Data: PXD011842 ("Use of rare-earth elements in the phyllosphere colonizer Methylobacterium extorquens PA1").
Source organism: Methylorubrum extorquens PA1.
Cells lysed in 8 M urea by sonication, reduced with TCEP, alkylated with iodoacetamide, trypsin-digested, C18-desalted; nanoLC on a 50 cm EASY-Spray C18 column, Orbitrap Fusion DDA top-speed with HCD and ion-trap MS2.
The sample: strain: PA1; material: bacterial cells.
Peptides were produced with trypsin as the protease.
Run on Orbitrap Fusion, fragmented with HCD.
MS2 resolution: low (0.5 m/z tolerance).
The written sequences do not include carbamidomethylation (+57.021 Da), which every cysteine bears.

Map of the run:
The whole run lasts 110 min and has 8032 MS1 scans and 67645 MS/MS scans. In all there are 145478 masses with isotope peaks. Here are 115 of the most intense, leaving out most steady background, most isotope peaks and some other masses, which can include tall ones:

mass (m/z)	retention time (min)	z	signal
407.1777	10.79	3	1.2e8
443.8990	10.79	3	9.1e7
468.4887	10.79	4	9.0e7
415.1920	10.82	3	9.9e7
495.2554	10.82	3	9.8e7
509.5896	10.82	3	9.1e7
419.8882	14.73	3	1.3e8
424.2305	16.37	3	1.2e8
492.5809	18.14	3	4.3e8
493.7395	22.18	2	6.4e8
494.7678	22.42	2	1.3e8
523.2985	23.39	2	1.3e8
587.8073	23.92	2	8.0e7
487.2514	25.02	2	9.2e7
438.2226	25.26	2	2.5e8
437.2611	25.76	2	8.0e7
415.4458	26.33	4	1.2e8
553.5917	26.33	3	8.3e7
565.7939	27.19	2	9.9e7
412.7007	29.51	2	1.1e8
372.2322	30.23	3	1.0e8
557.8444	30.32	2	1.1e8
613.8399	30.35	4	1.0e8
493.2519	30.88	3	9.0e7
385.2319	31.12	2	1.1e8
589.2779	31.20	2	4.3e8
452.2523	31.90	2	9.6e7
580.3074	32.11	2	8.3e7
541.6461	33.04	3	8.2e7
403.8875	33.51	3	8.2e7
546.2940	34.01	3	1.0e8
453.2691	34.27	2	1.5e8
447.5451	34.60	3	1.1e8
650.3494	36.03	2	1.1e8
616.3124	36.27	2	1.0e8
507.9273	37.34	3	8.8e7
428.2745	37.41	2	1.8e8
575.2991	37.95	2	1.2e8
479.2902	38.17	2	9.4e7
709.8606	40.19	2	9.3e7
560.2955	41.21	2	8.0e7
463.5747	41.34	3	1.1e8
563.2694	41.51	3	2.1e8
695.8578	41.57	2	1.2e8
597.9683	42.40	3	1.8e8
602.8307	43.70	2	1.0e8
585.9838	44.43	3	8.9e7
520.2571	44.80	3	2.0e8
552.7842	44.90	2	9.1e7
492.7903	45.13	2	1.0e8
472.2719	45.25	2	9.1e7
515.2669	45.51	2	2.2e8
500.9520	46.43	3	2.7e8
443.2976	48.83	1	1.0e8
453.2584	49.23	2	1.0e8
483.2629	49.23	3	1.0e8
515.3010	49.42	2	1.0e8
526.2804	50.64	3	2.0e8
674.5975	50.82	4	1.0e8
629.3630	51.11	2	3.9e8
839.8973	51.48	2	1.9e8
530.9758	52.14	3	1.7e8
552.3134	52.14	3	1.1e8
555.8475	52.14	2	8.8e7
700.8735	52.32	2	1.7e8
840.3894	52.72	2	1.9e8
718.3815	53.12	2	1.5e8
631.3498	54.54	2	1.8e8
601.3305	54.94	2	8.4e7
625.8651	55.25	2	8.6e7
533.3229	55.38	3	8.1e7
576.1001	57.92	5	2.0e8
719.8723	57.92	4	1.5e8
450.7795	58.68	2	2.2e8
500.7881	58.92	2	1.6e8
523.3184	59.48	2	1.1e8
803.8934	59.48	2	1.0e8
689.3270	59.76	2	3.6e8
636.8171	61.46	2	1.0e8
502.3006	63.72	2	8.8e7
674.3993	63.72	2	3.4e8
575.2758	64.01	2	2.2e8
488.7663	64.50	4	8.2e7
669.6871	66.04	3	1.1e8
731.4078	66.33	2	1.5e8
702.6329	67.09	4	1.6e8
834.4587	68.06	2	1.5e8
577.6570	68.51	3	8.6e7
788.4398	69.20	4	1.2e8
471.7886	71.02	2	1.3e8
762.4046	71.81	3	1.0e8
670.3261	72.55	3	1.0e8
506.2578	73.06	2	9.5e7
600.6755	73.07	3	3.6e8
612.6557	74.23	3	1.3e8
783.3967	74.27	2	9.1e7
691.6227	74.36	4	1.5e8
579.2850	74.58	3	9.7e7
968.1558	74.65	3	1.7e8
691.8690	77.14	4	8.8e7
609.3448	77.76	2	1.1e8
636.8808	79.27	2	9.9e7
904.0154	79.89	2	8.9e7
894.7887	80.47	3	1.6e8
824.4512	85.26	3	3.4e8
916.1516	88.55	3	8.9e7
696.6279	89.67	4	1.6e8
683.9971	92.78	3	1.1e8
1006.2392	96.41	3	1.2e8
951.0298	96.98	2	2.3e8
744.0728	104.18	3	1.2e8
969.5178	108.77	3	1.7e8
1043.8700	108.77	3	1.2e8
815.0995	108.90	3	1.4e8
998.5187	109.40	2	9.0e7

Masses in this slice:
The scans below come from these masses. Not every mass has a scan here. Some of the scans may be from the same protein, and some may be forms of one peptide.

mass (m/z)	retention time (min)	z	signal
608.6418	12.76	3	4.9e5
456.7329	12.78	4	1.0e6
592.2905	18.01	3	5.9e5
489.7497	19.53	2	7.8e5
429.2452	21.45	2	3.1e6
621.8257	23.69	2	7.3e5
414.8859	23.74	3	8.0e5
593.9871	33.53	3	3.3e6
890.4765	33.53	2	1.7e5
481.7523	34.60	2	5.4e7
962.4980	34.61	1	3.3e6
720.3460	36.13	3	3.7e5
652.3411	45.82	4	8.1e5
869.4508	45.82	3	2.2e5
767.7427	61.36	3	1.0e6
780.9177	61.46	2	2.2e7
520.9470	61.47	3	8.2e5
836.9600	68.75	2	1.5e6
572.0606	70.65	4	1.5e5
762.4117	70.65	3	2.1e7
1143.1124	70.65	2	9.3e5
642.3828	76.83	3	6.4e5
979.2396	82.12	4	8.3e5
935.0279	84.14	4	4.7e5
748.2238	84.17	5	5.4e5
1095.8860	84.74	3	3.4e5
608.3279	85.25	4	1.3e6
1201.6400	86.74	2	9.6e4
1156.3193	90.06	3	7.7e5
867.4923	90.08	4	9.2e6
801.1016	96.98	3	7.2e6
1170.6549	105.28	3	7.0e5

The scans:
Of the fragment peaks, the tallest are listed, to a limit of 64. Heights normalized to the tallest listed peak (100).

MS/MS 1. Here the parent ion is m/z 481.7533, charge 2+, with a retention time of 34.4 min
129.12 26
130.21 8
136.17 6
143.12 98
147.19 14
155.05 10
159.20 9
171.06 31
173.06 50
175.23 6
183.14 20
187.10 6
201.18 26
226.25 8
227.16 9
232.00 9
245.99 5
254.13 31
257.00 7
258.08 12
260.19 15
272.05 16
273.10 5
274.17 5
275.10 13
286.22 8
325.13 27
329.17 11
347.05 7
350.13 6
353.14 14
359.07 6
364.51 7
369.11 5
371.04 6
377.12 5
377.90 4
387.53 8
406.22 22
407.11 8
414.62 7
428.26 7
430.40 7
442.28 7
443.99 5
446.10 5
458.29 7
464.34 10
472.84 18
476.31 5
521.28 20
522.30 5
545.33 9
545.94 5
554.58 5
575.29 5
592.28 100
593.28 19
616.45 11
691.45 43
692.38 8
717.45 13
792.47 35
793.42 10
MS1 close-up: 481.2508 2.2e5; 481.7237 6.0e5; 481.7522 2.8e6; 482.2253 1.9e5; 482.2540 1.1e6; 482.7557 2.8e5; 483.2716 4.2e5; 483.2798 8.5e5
Fragment assignments: 147.19 -> y(1) +K; 275.10 -> y(2) +Q; 406.22 -> y(3) +M; 521.28 -> y(4) +D; 592.28 -> y(5) +A; 691.45 -> y(6) +V; 792.47 -> y(7) +T; 171.06 -> b(2) +GL; 272.05 -> b(3) +T; 442.28 -> b(5) +VA; 129.12 -> y(1)-H2O; 258.08 -> y(2)-NH3; 575.29 -> y(5)-NH3; 254.13 -> b(3)-H2O; 353.14 -> b(4)-H2O; 143.12 -> a(2); 472.84 -> precursor-H2O++; 407.11 -> y(3) isotope; 522.30 -> y(4) isotope; 593.28 -> y(5) isotope; 692.38 -> y(6) isotope; 793.42 -> y(7) isotope
Interpretation: GLTVADMQK
ID confidence: 99%
From: Large ribosomal subunit protein uL10 (rplJ, A9W8N6, Methylorubrum extorquens)

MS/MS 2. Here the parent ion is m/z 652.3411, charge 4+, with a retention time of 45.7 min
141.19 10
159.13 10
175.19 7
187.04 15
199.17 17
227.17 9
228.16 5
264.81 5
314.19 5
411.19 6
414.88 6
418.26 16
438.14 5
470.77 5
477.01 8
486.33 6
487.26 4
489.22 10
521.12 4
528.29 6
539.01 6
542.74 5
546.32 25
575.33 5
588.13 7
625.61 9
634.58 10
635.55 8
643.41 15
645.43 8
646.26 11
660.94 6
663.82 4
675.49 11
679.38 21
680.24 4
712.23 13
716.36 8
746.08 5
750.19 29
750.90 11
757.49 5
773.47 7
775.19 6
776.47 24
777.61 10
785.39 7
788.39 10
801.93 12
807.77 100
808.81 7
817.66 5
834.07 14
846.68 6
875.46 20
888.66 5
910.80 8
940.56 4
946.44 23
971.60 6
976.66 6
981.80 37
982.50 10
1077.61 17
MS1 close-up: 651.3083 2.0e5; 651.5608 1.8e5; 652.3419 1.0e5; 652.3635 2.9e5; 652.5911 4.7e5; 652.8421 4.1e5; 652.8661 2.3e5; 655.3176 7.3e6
Fragment assignments: 175.19 -> y(1) +R; 418.26 -> y(4) +TAA; 546.32 -> y(5) +Q; 645.43 -> y(6) +V; 716.36 -> y(7) +A; 663.82 -> y(14)++; 785.39 -> y(17)++ +GAD; 834.07 -> y(18)++ +P; 646.26 -> y(20)+++ +RL; 679.38 -> y(21)+++ +V; 750.19 -> y(23)+++ +NV; 807.77 -> y(25)+++ +GD; 187.04 -> b(2) +GE; 940.56 -> b(9); 470.77 -> b(9)++; 846.68 -> b(17)++; 910.80 -> b(19)++ +GA; 946.44 -> b(20)++ +A; 981.80 -> b(21)++ +A; 528.29 -> y(5)-H2O; 776.47 -> y(17)-H2O++; 1077.61 -> b(11)-NH3; 643.41 -> a(7); 159.13 -> a(2) or y(3)++
Interpretation: GEGDNVVRLPGADRSPAGAAAVQTAAR
ID confidence: 99%
From: Tim44 domain-containing protein (KEC54_08980, A0AAX3WNM7, Methylorubrum extorquens)

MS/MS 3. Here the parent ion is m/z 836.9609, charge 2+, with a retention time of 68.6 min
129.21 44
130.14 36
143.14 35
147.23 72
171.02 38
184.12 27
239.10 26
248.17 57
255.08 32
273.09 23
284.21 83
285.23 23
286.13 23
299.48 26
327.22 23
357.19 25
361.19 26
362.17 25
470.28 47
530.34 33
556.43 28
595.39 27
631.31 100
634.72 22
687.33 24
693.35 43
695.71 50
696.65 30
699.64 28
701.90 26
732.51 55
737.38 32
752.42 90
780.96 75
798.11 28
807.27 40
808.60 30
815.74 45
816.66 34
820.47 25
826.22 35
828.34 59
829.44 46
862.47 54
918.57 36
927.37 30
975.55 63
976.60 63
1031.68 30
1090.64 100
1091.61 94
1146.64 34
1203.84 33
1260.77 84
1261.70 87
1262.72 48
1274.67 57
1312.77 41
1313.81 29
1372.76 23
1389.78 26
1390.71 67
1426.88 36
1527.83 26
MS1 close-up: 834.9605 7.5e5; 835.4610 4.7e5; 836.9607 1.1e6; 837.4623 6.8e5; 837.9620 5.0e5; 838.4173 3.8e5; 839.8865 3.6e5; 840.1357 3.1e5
Fragment assignments: 147.23 -> y(1) +K; 248.17 -> y(2) +T; 361.19 -> y(3) +L; 862.47 -> y(7); 975.55 -> y(8) +L; 1090.64 -> y(9) +D; 1203.84 -> y(10) +I; 1260.77 -> y(11) +G; 631.31 -> y(11)++; 1389.78 -> y(12) +E; 695.71 -> y(12)++; 808.60 -> y(14)++ +LI; 171.02 -> b(2) +GL; 284.21 -> b(3) +I; 470.28 -> b(5) +EG; 1312.77 -> b(12); 129.21 -> y(1)-H2O; 1372.76 -> y(12)-NH3; 143.14 -> a(2); 828.34 -> precursor-H2O++; 1313.81 -> b(12) isotope
Interpretation: GLIEGIDLTERDLTK
ID confidence: 99%
From: Protein GrpE (grpE, B7L041, Methylorubrum extorquens)

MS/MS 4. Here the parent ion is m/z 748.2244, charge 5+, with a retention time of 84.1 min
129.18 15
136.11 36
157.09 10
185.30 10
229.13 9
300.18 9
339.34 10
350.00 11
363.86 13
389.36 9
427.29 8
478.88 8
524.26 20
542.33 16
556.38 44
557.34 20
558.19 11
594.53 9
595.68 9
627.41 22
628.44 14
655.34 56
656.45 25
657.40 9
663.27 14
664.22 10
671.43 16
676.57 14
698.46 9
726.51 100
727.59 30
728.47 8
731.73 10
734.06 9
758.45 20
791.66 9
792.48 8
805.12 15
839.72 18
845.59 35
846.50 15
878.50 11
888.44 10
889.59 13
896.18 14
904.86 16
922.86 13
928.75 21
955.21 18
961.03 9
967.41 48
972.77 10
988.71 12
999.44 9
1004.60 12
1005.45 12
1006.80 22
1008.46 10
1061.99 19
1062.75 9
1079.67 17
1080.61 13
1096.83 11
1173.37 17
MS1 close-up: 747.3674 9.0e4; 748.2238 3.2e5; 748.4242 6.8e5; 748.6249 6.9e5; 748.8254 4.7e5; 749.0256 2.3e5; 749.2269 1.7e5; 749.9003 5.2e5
Fragment assignments: 556.38 -> y(6); 671.43 -> y(7) +D; 758.45 -> y(8) +S; 845.59 -> y(9) +S; 1008.46 -> y(10) +Y; 1079.67 -> y(11) +A; 1006.80 -> y(20)++; 542.33 -> b(5); 655.34 -> b(6) +I; 726.51 -> b(7) +A; 363.86 -> b(7)++; 129.18 -> y(1)-H2O; 427.29 -> a(4); 627.41 -> a(6); 698.46 -> a(7); 136.11 -> imm. Y; 557.34 -> y(6) isotope; 656.45 -> b(6) isotope; 727.59 -> b(7) isotope; 846.50 -> y(9) isotope; 1080.61 -> y(11) isotope
Interpretation: NRLASIALDGTDVASIKPLLKGPTLLAYSSDPVAAAK
ID confidence: 90%
From: Large ribosomal subunit protein uL10 (rplJ, A9W8N6, Methylorubrum extorquens)

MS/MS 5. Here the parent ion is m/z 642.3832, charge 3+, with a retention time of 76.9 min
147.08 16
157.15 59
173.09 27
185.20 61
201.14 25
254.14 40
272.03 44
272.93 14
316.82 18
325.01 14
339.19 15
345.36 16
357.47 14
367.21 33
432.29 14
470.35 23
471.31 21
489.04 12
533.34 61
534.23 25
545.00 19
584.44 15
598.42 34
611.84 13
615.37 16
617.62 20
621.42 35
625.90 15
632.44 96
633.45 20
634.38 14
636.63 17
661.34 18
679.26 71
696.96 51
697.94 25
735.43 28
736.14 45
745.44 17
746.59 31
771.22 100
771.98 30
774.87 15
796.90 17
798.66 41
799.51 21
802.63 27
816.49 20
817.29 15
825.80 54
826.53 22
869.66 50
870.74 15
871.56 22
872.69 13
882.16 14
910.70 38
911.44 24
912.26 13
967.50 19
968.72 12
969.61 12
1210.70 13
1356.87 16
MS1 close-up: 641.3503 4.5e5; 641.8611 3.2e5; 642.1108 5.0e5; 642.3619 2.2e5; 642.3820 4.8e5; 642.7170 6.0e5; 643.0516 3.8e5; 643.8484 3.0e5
Fragment assignments: 147.08 -> y(1) +K; 470.35 -> y(4) +PLL; 598.42 -> y(5) +K; 798.66 -> y(7) +SI; 869.66 -> y(8) +A; 621.42 -> y(12)++; 1356.87 -> y(13) +D; 679.26 -> y(13)++; 735.43 -> y(14)++ +L; 771.22 -> y(15)++ +A; 185.20 -> b(2) +LA; 254.14 -> b(3)-H2O; 367.21 -> b(4)-H2O; 157.15 -> a(2); 636.63 -> precursor-H2O+++; 799.51 -> y(7) isotope; 870.74 -> y(8) isotope
Interpretation: LASIALDGTDVASIKPLLK
ID confidence: 99%
From: Large ribosomal subunit protein uL10 (rplJ, A9W8N6, Methylorubrum extorquens)

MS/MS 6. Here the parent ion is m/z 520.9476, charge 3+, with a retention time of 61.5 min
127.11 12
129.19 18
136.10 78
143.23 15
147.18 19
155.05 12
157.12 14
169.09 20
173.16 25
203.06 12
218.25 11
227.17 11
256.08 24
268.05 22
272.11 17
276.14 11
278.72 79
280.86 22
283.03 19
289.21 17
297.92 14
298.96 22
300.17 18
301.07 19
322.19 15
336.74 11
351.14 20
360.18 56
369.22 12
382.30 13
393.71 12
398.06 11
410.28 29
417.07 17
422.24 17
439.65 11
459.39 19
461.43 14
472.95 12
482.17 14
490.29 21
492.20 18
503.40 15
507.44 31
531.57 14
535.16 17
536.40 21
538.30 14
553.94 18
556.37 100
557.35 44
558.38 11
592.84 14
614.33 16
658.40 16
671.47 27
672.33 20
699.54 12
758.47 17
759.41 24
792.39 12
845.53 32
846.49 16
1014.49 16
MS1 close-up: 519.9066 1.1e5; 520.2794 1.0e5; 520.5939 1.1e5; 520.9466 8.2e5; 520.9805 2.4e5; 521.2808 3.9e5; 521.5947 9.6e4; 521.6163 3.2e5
Compared with scan 4, the neutral mass is about 2176.26 Da lighter. Recurring here: scan 4's y(6), y(7), y(8) and y(9).
Fragment assignments: 147.18 -> y(1) +K; 218.25 -> y(2) +A; 289.21 -> y(3) +A; 360.18 -> y(4) +A; 459.39 -> y(5) +V; 556.37 -> y(6) +P; 278.72 -> y(6)++; 671.47 -> y(7) +D; 758.47 -> y(8) +S; 845.53 -> y(9) +S; 155.05 -> b(2) +GP; 369.22 -> b(4) +TL; 503.40 -> b(10)++; 129.19 -> y(1)-H2O; 127.11 -> a(2); 136.10 -> imm. Y; 557.35 -> y(6) isotope; 846.49 -> y(9) isotope
Interpretation: GPTLLAYSSDPVAAAK
ID confidence: 99%
From: Large ribosomal subunit protein uL10 (rplJ, A9W8N6, Methylorubrum extorquens)

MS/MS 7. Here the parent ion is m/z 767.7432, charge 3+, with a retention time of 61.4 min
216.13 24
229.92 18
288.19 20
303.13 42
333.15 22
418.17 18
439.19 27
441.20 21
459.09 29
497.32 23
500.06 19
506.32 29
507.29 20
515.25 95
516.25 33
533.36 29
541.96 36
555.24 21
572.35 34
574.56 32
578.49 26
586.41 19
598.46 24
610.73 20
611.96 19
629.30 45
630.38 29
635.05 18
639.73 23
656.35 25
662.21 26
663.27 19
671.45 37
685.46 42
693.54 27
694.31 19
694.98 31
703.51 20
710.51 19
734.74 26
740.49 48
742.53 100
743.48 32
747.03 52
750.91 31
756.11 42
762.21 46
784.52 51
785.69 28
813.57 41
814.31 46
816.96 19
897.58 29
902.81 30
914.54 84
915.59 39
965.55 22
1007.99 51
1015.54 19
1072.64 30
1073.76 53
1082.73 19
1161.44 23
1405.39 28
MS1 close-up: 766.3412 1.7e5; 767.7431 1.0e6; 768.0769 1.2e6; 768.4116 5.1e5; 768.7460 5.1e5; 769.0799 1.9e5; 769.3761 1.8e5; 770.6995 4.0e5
Fragment assignments: 418.17 -> y(4); 515.25 -> y(5) +P; 629.30 -> y(6) +N; 742.53 -> y(7) +L; 813.57 -> y(8) +A; 914.54 -> y(9) +T; 1015.54 -> y(10) +T; 1072.64 -> y(11) +G; 610.73 -> y(12)++ +M[Oxidation]; 216.13 -> b(2) +TN; 572.35 -> b(5) +DKL; 671.45 -> b(6) +V; 784.52 -> b(7) +I; 897.58 -> b(8) +L; 506.32 -> b(10)++ +GG; 1082.73 -> b(11) +A; 541.96 -> b(11)++; 497.32 -> y(5)-H2O; 441.20 -> b(4)-H2O; 555.24 -> b(5)-NH3; 635.05 -> b(13)-H2O++; 685.46 -> b(14)-H2O++; 303.13 -> a(3) or y(3); 516.25 -> y(5) isotope; 743.48 -> y(7) isotope; 785.69 -> b(7) isotope; 915.59 -> y(9) isotope
Interpretation: TNDKLVILGGAM[Oxidation]GTTALNPDGVK
ID confidence: 99%
From: Large ribosomal subunit protein uL10 (rplJ, A9W8N6, Methylorubrum extorquens)

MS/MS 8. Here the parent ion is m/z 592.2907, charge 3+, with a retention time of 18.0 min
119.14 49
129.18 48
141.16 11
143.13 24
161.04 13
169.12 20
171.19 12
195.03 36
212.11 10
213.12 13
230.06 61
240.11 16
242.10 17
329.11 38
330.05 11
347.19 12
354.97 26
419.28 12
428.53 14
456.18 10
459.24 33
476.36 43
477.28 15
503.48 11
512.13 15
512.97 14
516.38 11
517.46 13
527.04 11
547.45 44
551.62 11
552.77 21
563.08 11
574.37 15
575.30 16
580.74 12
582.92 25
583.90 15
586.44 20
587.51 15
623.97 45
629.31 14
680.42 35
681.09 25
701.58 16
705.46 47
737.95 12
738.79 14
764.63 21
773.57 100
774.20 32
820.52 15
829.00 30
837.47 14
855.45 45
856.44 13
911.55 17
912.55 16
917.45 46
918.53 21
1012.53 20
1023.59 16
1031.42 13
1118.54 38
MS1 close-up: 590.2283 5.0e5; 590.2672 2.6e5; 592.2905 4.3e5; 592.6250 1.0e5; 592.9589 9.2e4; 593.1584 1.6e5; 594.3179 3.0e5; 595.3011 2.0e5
Fragment assignments: 347.19 -> y(3) +TAR; 476.36 -> y(4) +E; 547.45 -> y(5) +A; 705.46 -> y(7) +GT; 820.52 -> y(8) +D; 917.45 -> y(9) +P; 459.24 -> y(9)++; 1031.42 -> y(10) +N; 1118.54 -> y(11) +S; 623.97 -> y(12)++ +K; 680.42 -> y(13)++ +L; 737.95 -> y(14)++ +D; 773.57 -> y(15)++ +A; 837.47 -> y(16)++ +Q; 230.06 -> b(2) +TQ; 212.11 -> b(2)-H2O; 213.12 -> b(2)-NH3; 527.04 -> b(10)-H2O++; 516.38 -> y(10)++ or y(15)+++; 586.44 -> precursor-H2O+++; 477.28 -> y(4) isotope; 918.53 -> y(9) isotope
Interpretation: TQADLKSNPDGTAETAR
ID confidence: 99%
From: Uncharacterized protein (Mchl_0936, B7L263, Methylorubrum extorquens)

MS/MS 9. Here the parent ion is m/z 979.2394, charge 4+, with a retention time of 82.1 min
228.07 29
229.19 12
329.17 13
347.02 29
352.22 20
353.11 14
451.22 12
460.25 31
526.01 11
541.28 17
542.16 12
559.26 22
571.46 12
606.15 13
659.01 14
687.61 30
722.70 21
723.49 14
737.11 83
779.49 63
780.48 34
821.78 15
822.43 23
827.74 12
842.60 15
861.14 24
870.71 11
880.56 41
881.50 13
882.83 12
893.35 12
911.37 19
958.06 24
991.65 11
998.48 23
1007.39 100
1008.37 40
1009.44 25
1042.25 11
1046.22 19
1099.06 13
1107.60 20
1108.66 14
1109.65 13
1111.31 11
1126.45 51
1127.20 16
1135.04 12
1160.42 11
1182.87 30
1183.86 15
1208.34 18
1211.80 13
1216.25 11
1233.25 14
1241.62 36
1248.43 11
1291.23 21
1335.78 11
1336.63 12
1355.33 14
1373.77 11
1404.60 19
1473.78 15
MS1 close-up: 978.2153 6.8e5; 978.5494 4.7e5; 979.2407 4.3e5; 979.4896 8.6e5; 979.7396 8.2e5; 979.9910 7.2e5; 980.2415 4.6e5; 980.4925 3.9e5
Fragment assignments: 347.02 -> y(3) +GDR; 460.25 -> y(4) +I; 559.26 -> y(5) +V; 779.49 -> y(7) +GY; 880.56 -> y(8) +T; 1107.60 -> y(10) +VQ; 1335.78 -> y(25)++; 1373.77 -> b(11); 687.61 -> b(11)++; 737.11 -> b(12)++ +V; 842.60 -> b(14)++ +PN; 1007.39 -> b(17)++ +TEV; 1404.60 -> b(25)++; 329.17 -> y(3)-H2O; 541.28 -> y(5)-H2O; 780.48 -> y(7) isotope; 881.50 -> y(8) isotope; 1108.66 -> y(10) isotope
Interpretation: FDPNRHQAMFEVPNTEVPNGTVVQVVQTGYVIGDR
ID confidence: 90%
From: Protein GrpE (grpE, B7L041, Methylorubrum extorquens)

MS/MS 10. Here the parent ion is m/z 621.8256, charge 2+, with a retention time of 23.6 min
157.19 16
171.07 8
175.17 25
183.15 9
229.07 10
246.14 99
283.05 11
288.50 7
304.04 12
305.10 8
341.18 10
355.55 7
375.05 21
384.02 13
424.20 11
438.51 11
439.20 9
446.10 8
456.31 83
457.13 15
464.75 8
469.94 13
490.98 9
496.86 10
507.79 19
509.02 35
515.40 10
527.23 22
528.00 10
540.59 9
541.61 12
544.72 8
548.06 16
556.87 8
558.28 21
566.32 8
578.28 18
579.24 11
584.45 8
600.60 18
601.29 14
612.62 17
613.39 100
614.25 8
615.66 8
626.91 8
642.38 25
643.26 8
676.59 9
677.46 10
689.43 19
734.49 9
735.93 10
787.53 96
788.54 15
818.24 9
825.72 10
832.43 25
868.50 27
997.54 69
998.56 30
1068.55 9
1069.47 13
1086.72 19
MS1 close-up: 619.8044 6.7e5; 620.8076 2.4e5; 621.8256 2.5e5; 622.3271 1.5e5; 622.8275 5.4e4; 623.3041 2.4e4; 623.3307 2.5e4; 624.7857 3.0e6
Fragment assignments: 175.17 -> y(1) +R; 246.14 -> y(2) +A; 601.29 -> y(5) +PEE; 787.53 -> y(7) +SV; 1086.72 -> y(10) +ALD; 341.18 -> b(3) +RAL; 456.31 -> b(4) +D; 642.38 -> b(6) +SV; 868.50 -> b(8) +PE; 997.54 -> b(9) +E; 1068.55 -> b(10) +A; 157.19 -> y(1)-H2O; 439.20 -> b(4)-NH3; 457.13 -> b(4) isotope; 643.26 -> b(6) isotope; 788.54 -> y(7) isotope; 998.56 -> b(9) isotope
Interpretation: RALDSVPEEAR
ID confidence: 99%
From: Protein GrpE (grpE, B7L041, Methylorubrum extorquens)

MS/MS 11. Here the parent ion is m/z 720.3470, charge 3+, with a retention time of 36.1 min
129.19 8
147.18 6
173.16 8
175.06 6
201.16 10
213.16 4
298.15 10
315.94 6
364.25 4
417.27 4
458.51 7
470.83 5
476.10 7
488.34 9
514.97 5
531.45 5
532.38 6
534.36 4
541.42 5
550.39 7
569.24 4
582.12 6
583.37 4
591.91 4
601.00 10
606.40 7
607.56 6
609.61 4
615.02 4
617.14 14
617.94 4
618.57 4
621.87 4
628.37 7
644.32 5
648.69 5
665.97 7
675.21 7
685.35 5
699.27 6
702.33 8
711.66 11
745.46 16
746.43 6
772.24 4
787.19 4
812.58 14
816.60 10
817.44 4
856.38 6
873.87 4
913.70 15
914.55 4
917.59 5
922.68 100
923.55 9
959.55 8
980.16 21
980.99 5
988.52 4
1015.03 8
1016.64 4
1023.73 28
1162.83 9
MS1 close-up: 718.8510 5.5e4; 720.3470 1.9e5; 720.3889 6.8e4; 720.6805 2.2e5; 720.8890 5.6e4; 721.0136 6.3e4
Fragment assignments: 417.27 -> y(3) +IER; 488.34 -> y(4) +A; 745.46 -> y(6) +QE; 816.60 -> y(7) +A; 917.59 -> y(8) +T; 988.52 -> y(9) +A; 601.00 -> y(11)++ +PD; 922.68 -> y(17)++; 980.16 -> y(18)++ +D; 1023.73 -> y(19)++ +S; 201.16 -> b(2) +IS; 959.55 -> b(9); 621.87 -> b(12)++ +PDA; 913.70 -> y(17)-H2O++; 298.15 -> b(3)-H2O; 173.16 -> a(2); 746.43 -> y(6) isotope; 817.44 -> y(7) isotope
Interpretation: ISDPSSRSEPDATAQEAIER
ID confidence: 99%
From: Uncharacterized protein (Mchl_0936, B7L263, Methylorubrum extorquens)

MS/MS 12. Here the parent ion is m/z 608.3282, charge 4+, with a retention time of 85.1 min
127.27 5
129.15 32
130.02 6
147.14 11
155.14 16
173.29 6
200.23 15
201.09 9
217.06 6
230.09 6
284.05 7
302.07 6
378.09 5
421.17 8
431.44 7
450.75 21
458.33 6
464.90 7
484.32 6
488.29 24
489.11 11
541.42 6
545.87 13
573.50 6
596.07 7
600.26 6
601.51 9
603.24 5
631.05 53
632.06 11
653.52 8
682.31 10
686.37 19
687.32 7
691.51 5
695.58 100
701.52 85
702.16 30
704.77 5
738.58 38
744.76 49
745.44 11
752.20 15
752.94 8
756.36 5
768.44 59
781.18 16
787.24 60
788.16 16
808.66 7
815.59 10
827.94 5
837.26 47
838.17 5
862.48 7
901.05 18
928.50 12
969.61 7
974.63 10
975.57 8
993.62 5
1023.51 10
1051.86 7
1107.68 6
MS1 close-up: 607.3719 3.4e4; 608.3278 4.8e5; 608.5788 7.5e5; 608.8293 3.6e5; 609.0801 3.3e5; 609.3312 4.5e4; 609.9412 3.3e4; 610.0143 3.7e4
Against scan 3, the neutral mass is about 757.38 Da heavier. Shared peaks include scan 3's y(1), y(7), y(11)++, y(12)++ and y(14)++. Moved by the same mass: scan 3's b(2) to 928.50 (b(10) here).
Fragment assignments: 147.14 -> y(1) +K; 862.48 -> y(7); 488.29 -> y(8)++ +L; 545.87 -> y(9)++ +D; 631.05 -> y(11)++ +GI; 421.17 -> y(11)+++; 695.58 -> y(12)++ +E; 752.20 -> y(13)++ +I; 808.66 -> y(14)++ +L; 837.26 -> y(15)++ +G; 901.05 -> y(16)++ +K; 974.63 -> y(17)++ +F; 1051.86 -> y(19)++ +GP; 701.52 -> y(19)+++; 744.76 -> y(20)+++ +E; 768.44 -> y(21)+++ +A; 787.24 -> y(22)+++ +G; 200.23 -> b(3) +AGA; 815.59 -> b(9); 928.50 -> b(10) +L; 464.90 -> b(10)++; 230.09 -> y(2)-H2O; 686.37 -> y(12)-H2O++; 129.15 -> b(2) or y(1)-H2O; 1023.51 -> y(18)++ or b(11)-H2O
Interpretation: AGAEGPFKGLIEGIDLTERDLTK
ID confidence: 99%
From: Protein GrpE (grpE, B7L041, Methylorubrum extorquens)

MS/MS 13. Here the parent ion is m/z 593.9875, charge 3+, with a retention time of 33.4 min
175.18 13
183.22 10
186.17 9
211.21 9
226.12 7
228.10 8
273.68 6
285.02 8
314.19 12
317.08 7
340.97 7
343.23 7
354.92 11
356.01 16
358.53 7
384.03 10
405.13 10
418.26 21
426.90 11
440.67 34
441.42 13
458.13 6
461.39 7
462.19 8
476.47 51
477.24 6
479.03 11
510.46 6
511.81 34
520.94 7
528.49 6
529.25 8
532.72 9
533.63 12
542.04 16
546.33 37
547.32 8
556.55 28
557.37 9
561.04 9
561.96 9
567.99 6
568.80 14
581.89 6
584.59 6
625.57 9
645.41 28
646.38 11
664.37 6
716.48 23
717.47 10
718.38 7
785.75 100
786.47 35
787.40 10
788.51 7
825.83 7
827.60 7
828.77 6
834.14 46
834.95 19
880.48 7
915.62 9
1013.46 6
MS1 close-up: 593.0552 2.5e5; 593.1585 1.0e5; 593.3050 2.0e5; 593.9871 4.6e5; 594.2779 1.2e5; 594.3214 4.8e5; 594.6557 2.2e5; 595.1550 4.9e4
Compared with scan 2, the neutral mass is about 826.39 Da lighter. Recurring here: scan 2's y(1), y(4), y(5), y(6), y(7), y(17)++ and y(18)++.
Fragment assignments: 175.18 -> y(1) +R; 418.26 -> y(4) +TAA; 546.33 -> y(5) +Q; 273.68 -> y(5)++; 645.41 -> y(6) +V; 716.48 -> y(7) +A; 915.62 -> y(10) +GAA; 785.75 -> y(17)++; 834.14 -> y(18)++ +P; 556.55 -> y(18)+++; 211.21 -> b(2) +LP; 462.19 -> b(10)++; 532.72 -> b(12)++ +AA; 183.22 -> a(2); 547.32 -> y(5) isotope; 646.38 -> y(6) isotope; 717.47 -> y(7) isotope
Interpretation: LPGADRSPAGAAAVQTAAR
ID confidence: 99%
From: Tim44 domain-containing protein (KEC54_08980, A0AAX3WNM7, Methylorubrum extorquens)

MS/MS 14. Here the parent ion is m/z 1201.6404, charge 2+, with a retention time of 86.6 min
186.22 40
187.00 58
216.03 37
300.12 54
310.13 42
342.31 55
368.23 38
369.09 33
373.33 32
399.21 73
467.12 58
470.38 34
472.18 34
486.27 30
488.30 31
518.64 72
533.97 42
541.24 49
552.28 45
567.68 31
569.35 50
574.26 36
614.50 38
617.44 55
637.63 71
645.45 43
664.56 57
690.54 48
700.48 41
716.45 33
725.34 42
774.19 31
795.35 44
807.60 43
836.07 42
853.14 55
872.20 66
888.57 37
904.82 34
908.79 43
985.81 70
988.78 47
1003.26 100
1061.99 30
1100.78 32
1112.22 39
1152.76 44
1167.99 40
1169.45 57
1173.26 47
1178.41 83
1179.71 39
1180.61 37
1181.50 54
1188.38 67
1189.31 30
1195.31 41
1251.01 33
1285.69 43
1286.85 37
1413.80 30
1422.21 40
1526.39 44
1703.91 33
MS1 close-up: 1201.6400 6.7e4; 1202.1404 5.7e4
Fragment assignments: 310.13 -> y(2) +YK; 617.44 -> y(5) +VAH; 716.45 -> y(6) +V; 985.81 -> y(9) +AVV; 1100.78 -> y(10) +N[Deamidated]; 1285.69 -> y(12) +NA; 908.79 -> y(17)++; 187.00 -> b(2) +AD; 300.12 -> b(3) +L; 399.21 -> b(4) +V; 486.27 -> b(5) +S; 700.48 -> b(7) +TL; 569.35 -> b(6)-H2O; 1286.85 -> y(12) isotope
Interpretation: ADLVSTLNGVFNAN[Deamidated]AVVVVAHYK
ID confidence: 80%
Also possible: ADLVSTLN[Deamidated]GVFNANAVVVVAHYK - 10%
The fragments leave the site open.
From: Large ribosomal subunit protein uL10 (rplJ, A9W8N6, Methylorubrum extorquens)

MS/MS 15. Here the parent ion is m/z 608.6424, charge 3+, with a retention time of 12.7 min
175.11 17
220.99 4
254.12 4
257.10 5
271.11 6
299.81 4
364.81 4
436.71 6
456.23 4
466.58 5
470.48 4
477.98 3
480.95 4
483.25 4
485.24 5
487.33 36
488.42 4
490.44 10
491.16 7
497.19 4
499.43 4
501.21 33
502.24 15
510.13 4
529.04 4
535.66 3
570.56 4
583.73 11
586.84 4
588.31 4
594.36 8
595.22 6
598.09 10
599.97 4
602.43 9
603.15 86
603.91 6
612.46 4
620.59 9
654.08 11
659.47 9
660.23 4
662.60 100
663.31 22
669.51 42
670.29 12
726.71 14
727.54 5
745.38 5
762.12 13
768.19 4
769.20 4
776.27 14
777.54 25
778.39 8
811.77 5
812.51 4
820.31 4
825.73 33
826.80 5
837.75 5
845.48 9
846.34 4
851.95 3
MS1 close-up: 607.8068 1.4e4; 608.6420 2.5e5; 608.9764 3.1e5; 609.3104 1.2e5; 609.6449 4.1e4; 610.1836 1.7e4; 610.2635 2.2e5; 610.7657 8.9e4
Fragment assignments: 175.11 -> y(1) +R; 487.33 -> y(4) +NVV; 602.43 -> y(5) +D; 659.47 -> y(6) +G; 845.48 -> y(8) +GE; 662.60 -> y(13)++; 777.54 -> y(15)++ +TE; 271.11 -> b(2) +NR; 598.09 -> b(5) +TEP; 490.44 -> b(9)++; 583.73 -> b(11)++ +GE; 669.51 -> b(13)++ +GD; 776.27 -> b(15)++ +NV; 825.73 -> b(16)++ +V; 254.12 -> b(2)-NH3; 483.25 -> b(4)-H2O; 501.21 -> b(4) or y(9)++; 726.71 -> b(14)++ or y(14)++; 488.42 -> y(4) isotope; 846.34 -> y(8) isotope
Interpretation: NRTEPPAGRGEGDNVVR
ID confidence: 99%
From: Tim44 domain-containing protein (KEC54_08980, A0AAX3WNM7, Methylorubrum extorquens)

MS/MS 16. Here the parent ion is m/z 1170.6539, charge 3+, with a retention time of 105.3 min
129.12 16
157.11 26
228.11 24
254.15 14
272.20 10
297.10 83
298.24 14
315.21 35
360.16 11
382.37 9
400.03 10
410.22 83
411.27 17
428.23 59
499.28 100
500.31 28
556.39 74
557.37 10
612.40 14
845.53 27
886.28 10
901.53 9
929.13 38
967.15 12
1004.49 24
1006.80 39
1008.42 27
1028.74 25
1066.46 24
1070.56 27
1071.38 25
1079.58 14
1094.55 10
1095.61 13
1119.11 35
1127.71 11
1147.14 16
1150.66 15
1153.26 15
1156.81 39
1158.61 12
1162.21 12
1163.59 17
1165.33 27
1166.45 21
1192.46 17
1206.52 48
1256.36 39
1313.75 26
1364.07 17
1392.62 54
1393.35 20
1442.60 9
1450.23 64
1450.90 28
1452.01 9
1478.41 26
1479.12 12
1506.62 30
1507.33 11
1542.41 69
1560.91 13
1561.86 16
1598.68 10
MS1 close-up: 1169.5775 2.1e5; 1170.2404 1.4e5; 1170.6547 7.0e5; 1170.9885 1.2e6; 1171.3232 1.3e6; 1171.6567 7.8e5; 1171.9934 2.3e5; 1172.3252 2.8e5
Compared with scan 4, this peptide measures about 227.15 Da lighter. Shared peaks include that scan's y(6), y(9), y(10), y(11) and y(20)++. Moved by the same mass: scan 4's b(5) to 315.21 (b(3) here), b(6) to 428.23 (b(4) here), b(7) to 499.28 (b(5) here).
Fragment assignments: 360.16 -> y(4); 556.39 -> y(6) +PV; 845.53 -> y(9) +SSD; 1008.42 -> y(10) +Y; 1079.58 -> y(11) +A; 1560.91 -> y(16); 901.53 -> y(18)++ +LK; 1006.80 -> y(20)++ +PL; 1070.56 -> y(21)++ +K; 1206.52 -> y(24)++ +ASI; 1364.07 -> y(27)++ +TDV; 1392.62 -> y(28)++ +G; 1450.23 -> y(29)++ +D; 1506.62 -> y(30)++ +L; 1598.68 -> y(32)++ +IA; 157.11 -> b(1) +[Carbamyl]-L; 228.11 -> b(2) +A; 315.21 -> b(3) +S; 428.23 -> b(4) +I; 499.28 -> b(5) +A; 612.40 -> b(6) +L; 272.20 -> y(3)-NH3; 297.10 -> b(3)-H2O; 410.22 -> b(4)-H2O; 1150.66 -> b(23)-H2O++; 129.12 -> a(1) or y(1)-H2O; 1004.49 -> b(20)++ or y(30)+++; 411.27 -> b(4)-H2O isotope; 500.31 -> b(5) isotope; 557.37 -> y(6) isotope
Interpretation: [Carbamyl]-LASIALDGTDVASIKPLLKGPTLLAYSSDPVAAAK
ID confidence: 90%
From: Large ribosomal subunit protein uL10 (rplJ, A9W8N6, Methylorubrum extorquens)

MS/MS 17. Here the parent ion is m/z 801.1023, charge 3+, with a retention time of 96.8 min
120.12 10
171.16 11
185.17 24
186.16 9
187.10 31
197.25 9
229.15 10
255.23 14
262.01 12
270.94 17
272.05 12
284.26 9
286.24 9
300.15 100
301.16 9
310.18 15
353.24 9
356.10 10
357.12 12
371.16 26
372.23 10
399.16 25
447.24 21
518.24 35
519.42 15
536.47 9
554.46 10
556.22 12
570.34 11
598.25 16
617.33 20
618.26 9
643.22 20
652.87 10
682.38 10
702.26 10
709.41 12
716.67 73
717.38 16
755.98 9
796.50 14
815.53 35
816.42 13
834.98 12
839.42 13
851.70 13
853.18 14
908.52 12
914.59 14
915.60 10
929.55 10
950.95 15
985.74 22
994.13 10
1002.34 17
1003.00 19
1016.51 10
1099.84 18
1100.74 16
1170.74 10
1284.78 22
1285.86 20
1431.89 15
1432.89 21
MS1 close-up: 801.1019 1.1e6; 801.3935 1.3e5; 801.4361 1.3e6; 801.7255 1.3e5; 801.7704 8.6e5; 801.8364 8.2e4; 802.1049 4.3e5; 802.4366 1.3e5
Fragment assignments: 310.18 -> y(2) +YK; 447.24 -> y(3) +H; 518.24 -> y(4) +A; 617.33 -> y(5) +V; 815.53 -> y(7) +VV; 914.59 -> y(8) +V; 985.74 -> y(9) +A; 1170.74 -> y(11) +AN; 1284.78 -> y(12) +N; 1431.89 -> y(13) +F; 716.67 -> y(13)++; 851.70 -> y(16)++ +NGV; 1002.34 -> y(19)++ +STL; 187.10 -> b(2) +AD; 300.15 -> b(3) +L; 399.16 -> b(4) +V; 682.38 -> b(7)-H2O; 796.50 -> b(8)-H2O; 120.12 -> imm. F; 519.42 -> y(4) isotope; 618.26 -> y(5) isotope; 816.42 -> y(7) isotope; 1285.86 -> y(12) isotope
Interpretation: ADLVSTLNGVFNANAVVVVAHYK
ID confidence: 99%
From: Large ribosomal subunit protein uL10 (rplJ, A9W8N6, Methylorubrum extorquens)

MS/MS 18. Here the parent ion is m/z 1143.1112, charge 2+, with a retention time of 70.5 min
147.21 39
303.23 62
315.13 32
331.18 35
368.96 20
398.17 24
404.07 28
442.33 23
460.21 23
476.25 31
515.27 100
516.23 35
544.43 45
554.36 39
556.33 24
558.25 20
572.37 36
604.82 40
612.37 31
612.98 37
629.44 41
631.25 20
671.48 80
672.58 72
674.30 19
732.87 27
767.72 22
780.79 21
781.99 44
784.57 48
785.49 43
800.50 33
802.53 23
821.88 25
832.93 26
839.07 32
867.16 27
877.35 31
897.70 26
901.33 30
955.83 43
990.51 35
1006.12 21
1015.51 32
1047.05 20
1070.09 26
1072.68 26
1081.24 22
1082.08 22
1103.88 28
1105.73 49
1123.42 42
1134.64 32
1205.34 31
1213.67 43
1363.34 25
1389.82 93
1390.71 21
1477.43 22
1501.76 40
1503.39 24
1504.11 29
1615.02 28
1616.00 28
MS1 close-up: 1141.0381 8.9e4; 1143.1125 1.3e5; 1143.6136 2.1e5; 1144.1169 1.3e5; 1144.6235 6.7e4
Compared with scan 7, the neutral mass is about 16.00 Da lighter. The peaks in common include scan 7's b(5), b(6), b(7), b(8), y(5), y(6), y(10) and y(11).
Fragment assignments: 147.21 -> y(1) +K; 515.27 -> y(5); 629.44 -> y(6) +N; 1015.51 -> y(10); 1072.68 -> y(11) +G; 1501.76 -> y(16); 1615.02 -> y(17) +I; 331.18 -> b(3) +TND; 572.37 -> b(5) +KL; 671.48 -> b(6) +V; 784.57 -> b(7) +I; 897.70 -> b(8) +L; 1213.67 -> b(12); 1070.09 -> b(22)++; 442.33 -> b(4)-NH3; 554.36 -> b(5)-H2O; 303.23 -> y(3) or a(3); 516.23 -> y(5) isotope; 1616.00 -> y(17) isotope
Interpretation: TNDKLVILGGAMGTTALNPDGVK
ID confidence: 99%
From: Large ribosomal subunit protein uL10 (rplJ, A9W8N6, Methylorubrum extorquens)

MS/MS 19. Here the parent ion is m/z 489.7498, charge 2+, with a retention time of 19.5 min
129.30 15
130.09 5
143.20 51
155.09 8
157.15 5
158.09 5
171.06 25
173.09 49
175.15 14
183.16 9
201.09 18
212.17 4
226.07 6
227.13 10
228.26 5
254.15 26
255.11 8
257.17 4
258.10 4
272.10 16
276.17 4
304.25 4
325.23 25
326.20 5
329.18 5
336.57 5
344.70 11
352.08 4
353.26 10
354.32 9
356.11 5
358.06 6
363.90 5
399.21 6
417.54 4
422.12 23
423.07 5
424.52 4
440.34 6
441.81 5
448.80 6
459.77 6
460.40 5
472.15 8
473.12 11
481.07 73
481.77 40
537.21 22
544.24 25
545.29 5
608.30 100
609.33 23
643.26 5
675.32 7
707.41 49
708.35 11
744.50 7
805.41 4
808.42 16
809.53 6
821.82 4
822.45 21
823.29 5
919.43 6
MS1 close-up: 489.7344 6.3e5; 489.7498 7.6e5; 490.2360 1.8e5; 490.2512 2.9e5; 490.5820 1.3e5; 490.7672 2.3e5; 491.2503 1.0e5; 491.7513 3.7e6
Against scan 1, the neutral mass is about 15.99 Da heavier. Shared peaks include scan 1's b(2) and b(3). Moved by the same mass: that scan's y(3) to 422.12, y(4) to 537.21, y(5) to 608.30, y(6) to 707.41, y(7) to 808.42.
Fragment assignments: 422.12 -> y(3) +M[Oxidation]QK; 537.21 -> y(4) +D; 608.30 -> y(5) +A; 707.41 -> y(6) +V; 808.42 -> y(7) +T; 171.06 -> b(2) +GL; 272.10 -> b(3) +T; 257.17 -> y(2)-H2O; 254.15 -> b(3)-H2O; 353.26 -> b(4)-H2O; 143.20 -> a(2); 481.07 -> precursor-H2O++; 423.07 -> y(3) isotope; 609.33 -> y(5) isotope; 708.35 -> y(6) isotope; 809.53 -> y(7) isotope
Interpretation: GLTVADM[Oxidation]QK
ID confidence: 99%
From: Large ribosomal subunit protein uL10 (rplJ, A9W8N6, Methylorubrum extorquens)

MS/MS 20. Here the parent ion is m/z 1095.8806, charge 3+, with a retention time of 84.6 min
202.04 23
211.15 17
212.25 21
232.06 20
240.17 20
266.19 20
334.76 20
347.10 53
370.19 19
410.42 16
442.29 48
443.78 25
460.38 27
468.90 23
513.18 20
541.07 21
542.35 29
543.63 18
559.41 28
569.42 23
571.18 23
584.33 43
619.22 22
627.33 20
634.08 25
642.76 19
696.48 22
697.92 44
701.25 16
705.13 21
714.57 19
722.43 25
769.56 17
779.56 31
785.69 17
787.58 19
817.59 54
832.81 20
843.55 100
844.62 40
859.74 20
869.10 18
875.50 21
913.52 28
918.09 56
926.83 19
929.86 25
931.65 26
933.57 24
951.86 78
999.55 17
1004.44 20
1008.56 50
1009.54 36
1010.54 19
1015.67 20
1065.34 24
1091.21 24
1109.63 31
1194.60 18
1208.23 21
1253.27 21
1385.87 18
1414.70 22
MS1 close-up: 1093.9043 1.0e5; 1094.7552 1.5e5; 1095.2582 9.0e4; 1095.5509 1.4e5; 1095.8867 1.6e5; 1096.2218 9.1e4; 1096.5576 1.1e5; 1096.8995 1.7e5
Relative to scan 9, this peptide measures about 628.31 Da lighter. Shared peaks include scan 9's y(3), y(4), y(5) and y(7).
Fragment assignments: 347.10 -> y(3) +GDR; 460.38 -> y(4) +I; 559.41 -> y(5) +V; 722.43 -> y(6) +Y; 779.56 -> y(7) +G; 1008.56 -> y(9) +QT; 817.59 -> y(15)++; 951.86 -> y(18)++ +PN[Deamidated]G; 266.19 -> b(2) +HQ; 843.55 -> b(7); 442.29 -> y(4)-H2O; 542.35 -> y(5)-NH3; 918.09 -> b(17)-H2O++; 844.62 -> b(7) isotope; 1009.54 -> y(9) isotope
Interpretation: HQAMFEVPNTEVPN[Deamidated]GTVVQVVQTGYVIGDR
ID confidence: 80%
From: Protein GrpE (grpE, B7L041, Methylorubrum extorquens), if the peptide is right

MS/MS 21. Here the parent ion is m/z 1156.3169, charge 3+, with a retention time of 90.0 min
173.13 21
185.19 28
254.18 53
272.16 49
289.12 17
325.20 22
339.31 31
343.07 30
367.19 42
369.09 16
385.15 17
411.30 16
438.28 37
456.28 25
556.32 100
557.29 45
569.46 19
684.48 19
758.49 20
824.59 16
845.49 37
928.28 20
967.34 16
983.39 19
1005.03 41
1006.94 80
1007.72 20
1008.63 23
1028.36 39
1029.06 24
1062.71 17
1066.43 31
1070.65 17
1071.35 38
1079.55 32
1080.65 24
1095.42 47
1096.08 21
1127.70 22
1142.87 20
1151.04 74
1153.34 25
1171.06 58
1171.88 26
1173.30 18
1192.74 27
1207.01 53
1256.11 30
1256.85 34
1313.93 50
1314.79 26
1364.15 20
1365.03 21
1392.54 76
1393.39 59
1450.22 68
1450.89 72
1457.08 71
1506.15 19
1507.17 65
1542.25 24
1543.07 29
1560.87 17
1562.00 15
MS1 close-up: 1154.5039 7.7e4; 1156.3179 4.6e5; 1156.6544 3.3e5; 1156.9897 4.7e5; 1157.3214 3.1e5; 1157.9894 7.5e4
Compared with scan 16, the neutral mass is about 43.01 Da lighter. The peaks in common include that scan's y(11), y(16), y(20)++, y(21)++, y(27)++, y(28)++, y(29)++ and y(30)++. Shifted by that mass: scan 16's b(2) to 185.19, b(3) to 272.16, b(4) to 385.15, b(5) to 456.28, b(6) to 569.46.
Fragment assignments: 289.12 -> y(3) +AAK; 556.32 -> y(6) +PVA; 758.49 -> y(8) +SD; 845.49 -> y(9) +S; 1008.63 -> y(10) +Y; 1079.55 -> y(11) +A; 1192.74 -> y(12) +L; 1560.87 -> y(16); 1006.94 -> y(20)++; 1070.65 -> y(21)++ +K; 1171.06 -> y(23)++ +SI; 1256.11 -> y(25)++ +VA; 1364.15 -> y(27)++ +TD; 1392.54 -> y(28)++ +G; 1450.22 -> y(29)++ +D; 1506.15 -> y(30)++ +L; 1542.25 -> y(31)++ +A; 1028.36 -> y(31)+++; 185.19 -> b(2) +LA; 272.16 -> b(3) +S; 385.15 -> b(4) +I; 456.28 -> b(5) +A; 569.46 -> b(6) +L; 684.48 -> b(7) +D; 254.18 -> b(3)-H2O; 367.19 -> b(4)-H2O; 438.28 -> b(5)-H2O; 343.07 -> y(4)-NH3 or b(7)++; 824.59 -> b(17)-H2O++ or b(9)-H2O; 557.29 -> y(6) isotope; 1080.65 -> y(11) isotope; 1562.00 -> y(16) isotope
Interpretation: LASIALDGTDVASIKPLLKGPTLLAYSSDPVAAAK
ID confidence: 98%
From: Large ribosomal subunit protein uL10 (rplJ, A9W8N6, Methylorubrum extorquens)

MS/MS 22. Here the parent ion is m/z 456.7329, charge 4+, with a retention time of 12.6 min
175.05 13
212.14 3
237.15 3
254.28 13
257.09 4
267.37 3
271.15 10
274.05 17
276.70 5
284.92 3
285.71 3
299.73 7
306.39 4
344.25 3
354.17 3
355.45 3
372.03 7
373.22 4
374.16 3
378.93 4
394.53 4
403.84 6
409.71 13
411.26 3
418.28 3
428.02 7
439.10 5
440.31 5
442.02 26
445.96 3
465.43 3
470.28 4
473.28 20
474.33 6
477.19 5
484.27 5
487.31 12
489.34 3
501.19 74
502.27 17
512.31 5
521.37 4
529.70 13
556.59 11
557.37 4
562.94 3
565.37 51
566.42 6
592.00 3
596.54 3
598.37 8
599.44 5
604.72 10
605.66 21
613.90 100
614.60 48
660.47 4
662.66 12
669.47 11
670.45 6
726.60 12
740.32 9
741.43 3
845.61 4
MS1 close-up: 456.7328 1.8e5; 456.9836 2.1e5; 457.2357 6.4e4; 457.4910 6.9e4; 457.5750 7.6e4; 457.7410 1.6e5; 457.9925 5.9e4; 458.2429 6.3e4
Same neutral mass as scan 15, at another charge and at about the same time. Recurring here: that scan's b(2), b(5), b(13)++, y(1), y(4) and y(13)++.
Fragment assignments: 175.05 -> y(1) +R; 274.05 -> y(2) +V; 487.31 -> y(4) +NV; 529.70 -> y(10)++; 565.37 -> y(11)++ +A; 613.90 -> y(12)++ +P; 409.71 -> y(12)+++; 662.66 -> y(13)++ +P; 442.02 -> y(13)+++; 271.15 -> b(2) +NR; 372.03 -> b(3) +T; 598.37 -> b(5) +EP; 669.47 -> b(13)++; 604.72 -> y(12)-H2O++; 354.17 -> b(3)-H2O; 344.25 -> a(3); 473.28 -> a(4); 501.19 -> b(4) or y(9)++; 726.60 -> b(14)++ or y(14)++
Interpretation: NRTEPPAGRGEGDNVVR
ID confidence: 99%
From: Tim44 domain-containing protein (KEC54_08980, A0AAX3WNM7, Methylorubrum extorquens)

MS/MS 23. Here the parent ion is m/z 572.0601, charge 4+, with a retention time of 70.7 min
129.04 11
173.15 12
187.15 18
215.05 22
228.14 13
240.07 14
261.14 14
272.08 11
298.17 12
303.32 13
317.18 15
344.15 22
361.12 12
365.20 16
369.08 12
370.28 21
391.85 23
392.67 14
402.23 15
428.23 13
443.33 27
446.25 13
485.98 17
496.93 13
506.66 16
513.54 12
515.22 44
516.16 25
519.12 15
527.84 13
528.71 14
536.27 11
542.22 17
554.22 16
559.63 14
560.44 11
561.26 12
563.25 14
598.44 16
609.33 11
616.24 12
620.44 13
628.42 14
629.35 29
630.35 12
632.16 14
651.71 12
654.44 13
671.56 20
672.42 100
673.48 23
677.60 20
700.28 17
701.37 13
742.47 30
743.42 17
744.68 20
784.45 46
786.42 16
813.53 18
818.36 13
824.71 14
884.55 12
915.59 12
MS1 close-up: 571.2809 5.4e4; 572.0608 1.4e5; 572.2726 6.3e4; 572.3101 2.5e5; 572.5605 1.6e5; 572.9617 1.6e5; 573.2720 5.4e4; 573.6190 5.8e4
The same neutral mass as scan 18, at another charge and at about the same time. The peaks in common include that scan's b(7), y(5) and y(6).
Fragment assignments: 303.32 -> y(3) +GVK; 515.22 -> y(5) +PD; 629.35 -> y(6) +N; 742.47 -> y(7) +L; 813.53 -> y(8) +A; 784.45 -> b(7); 630.35 -> y(6) isotope; 743.42 -> y(7) isotope
Interpretation: TNDKLVILGGAMGTTALNPDGVK
ID confidence: 90%
From: Large ribosomal subunit protein uL10 (rplJ, A9W8N6, Methylorubrum extorquens)

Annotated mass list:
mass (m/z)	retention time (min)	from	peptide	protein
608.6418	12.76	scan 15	NRTEPPAGRGEGDNVVR	Tim44 domain-containing protein (A0AAX3WNM7)
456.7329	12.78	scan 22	NRTEPPAGRGEGDNVVR	Tim44 domain-containing protein (A0AAX3WNM7)
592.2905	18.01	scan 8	TQADLKSNPDGTAETAR	Uncharacterized protein (B7L263)
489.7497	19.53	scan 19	GLTVADM[Oxidation]QK	rplJ
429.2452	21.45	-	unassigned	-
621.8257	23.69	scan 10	RALDSVPEEAR	grpE
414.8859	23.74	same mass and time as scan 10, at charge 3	RALDSVPEEAR	grpE
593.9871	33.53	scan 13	LPGADRSPAGAAAVQTAAR	Tim44 domain-containing protein (A0AAX3WNM7)
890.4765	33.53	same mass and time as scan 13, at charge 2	LPGADRSPAGAAAVQTAAR	Tim44 domain-containing protein (A0AAX3WNM7)
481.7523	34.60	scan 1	GLTVADMQK	rplJ
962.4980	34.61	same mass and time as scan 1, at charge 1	GLTVADMQK	rplJ
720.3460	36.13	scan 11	ISDPSSRSEPDATAQEAIER	Uncharacterized protein (B7L263)
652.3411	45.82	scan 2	GEGDNVVRLPGADRSPAGAAAVQTAAR	Tim44 domain-containing protein (A0AAX3WNM7)
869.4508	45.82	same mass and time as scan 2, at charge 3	GEGDNVVRLPGADRSPAGAAAVQTAAR	Tim44 domain-containing protein (A0AAX3WNM7)
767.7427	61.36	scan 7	TNDKLVILGGAM[Oxidation]GTTALNPDGVK	rplJ
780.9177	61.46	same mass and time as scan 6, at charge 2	GPTLLAYSSDPVAAAK	rplJ
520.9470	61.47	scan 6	GPTLLAYSSDPVAAAK	rplJ
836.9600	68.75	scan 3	GLIEGIDLTERDLTK	grpE
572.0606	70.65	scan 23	TNDKLVILGGAMGTTALNPDGVK	rplJ
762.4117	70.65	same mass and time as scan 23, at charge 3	TNDKLVILGGAMGTTALNPDGVK	rplJ
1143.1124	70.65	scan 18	TNDKLVILGGAMGTTALNPDGVK	rplJ
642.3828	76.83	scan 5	LASIALDGTDVASIKPLLK	rplJ
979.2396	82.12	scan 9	FDPNRHQAMFEVPNTEVPNGTVVQVVQTGYVIGDR	grpE
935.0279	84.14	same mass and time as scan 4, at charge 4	NRLASIALDGTDVASIKPLLKGPTLLAYSSDPVAAAK	rplJ
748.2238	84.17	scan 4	NRLASIALDGTDVASIKPLLKGPTLLAYSSDPVAAAK	rplJ
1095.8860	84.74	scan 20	HQAMFEVPNTEVPN[Deamidated]GTVVQVVQTGYVIGDR (uncertain)	grpE, if the peptide is right
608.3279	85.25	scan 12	AGAEGPFKGLIEGIDLTERDLTK	grpE
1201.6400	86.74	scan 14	ADLVSTLNGVFNAN[Deamidated]AVVVVAHYK (site uncertain)	rplJ
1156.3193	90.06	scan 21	LASIALDGTDVASIKPLLKGPTLLAYSSDPVAAAK	rplJ
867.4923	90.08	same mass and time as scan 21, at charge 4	LASIALDGTDVASIKPLLKGPTLLAYSSDPVAAAK	rplJ
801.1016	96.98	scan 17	ADLVSTLNGVFNANAVVVVAHYK	rplJ
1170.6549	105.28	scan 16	[Carbamyl]-LASIALDGTDVASIKPLLKGPTLLAYSSDPVAAAK	rplJ

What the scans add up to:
- Scans 1, 4, 5, 6, 7, 14, 16, 17, 18, 19, 21 and 23: 7 peptides of Large ribosomal subunit protein uL10 (rplJ, A9W8N6, Methylorubrum extorquens). These scans cover residues 7-38, 55-91 and 99-121 of its 172 residues.
- Scans 2, 13, 15 and 22: 3 peptides of Tim44 domain-containing protein (KEC54_08980, A0AAX3WNM7, Methylorubrum extorquens). These scans cover residues 44-79 of its 239 residues.
- Scans 3, 9, 10 and 12: 4 peptides of Protein GrpE (grpE, B7L041, Methylorubrum extorquens). These scans cover residues 91-124 and 141-175 of its 202 residues. Scan 20 may belong here too.
- Scans 8 and 11: 2 peptides of Uncharacterized protein (Mchl_0936, B7L263, Methylorubrum extorquens). These scans cover residues 39-55 and 83-102 of its 134 residues.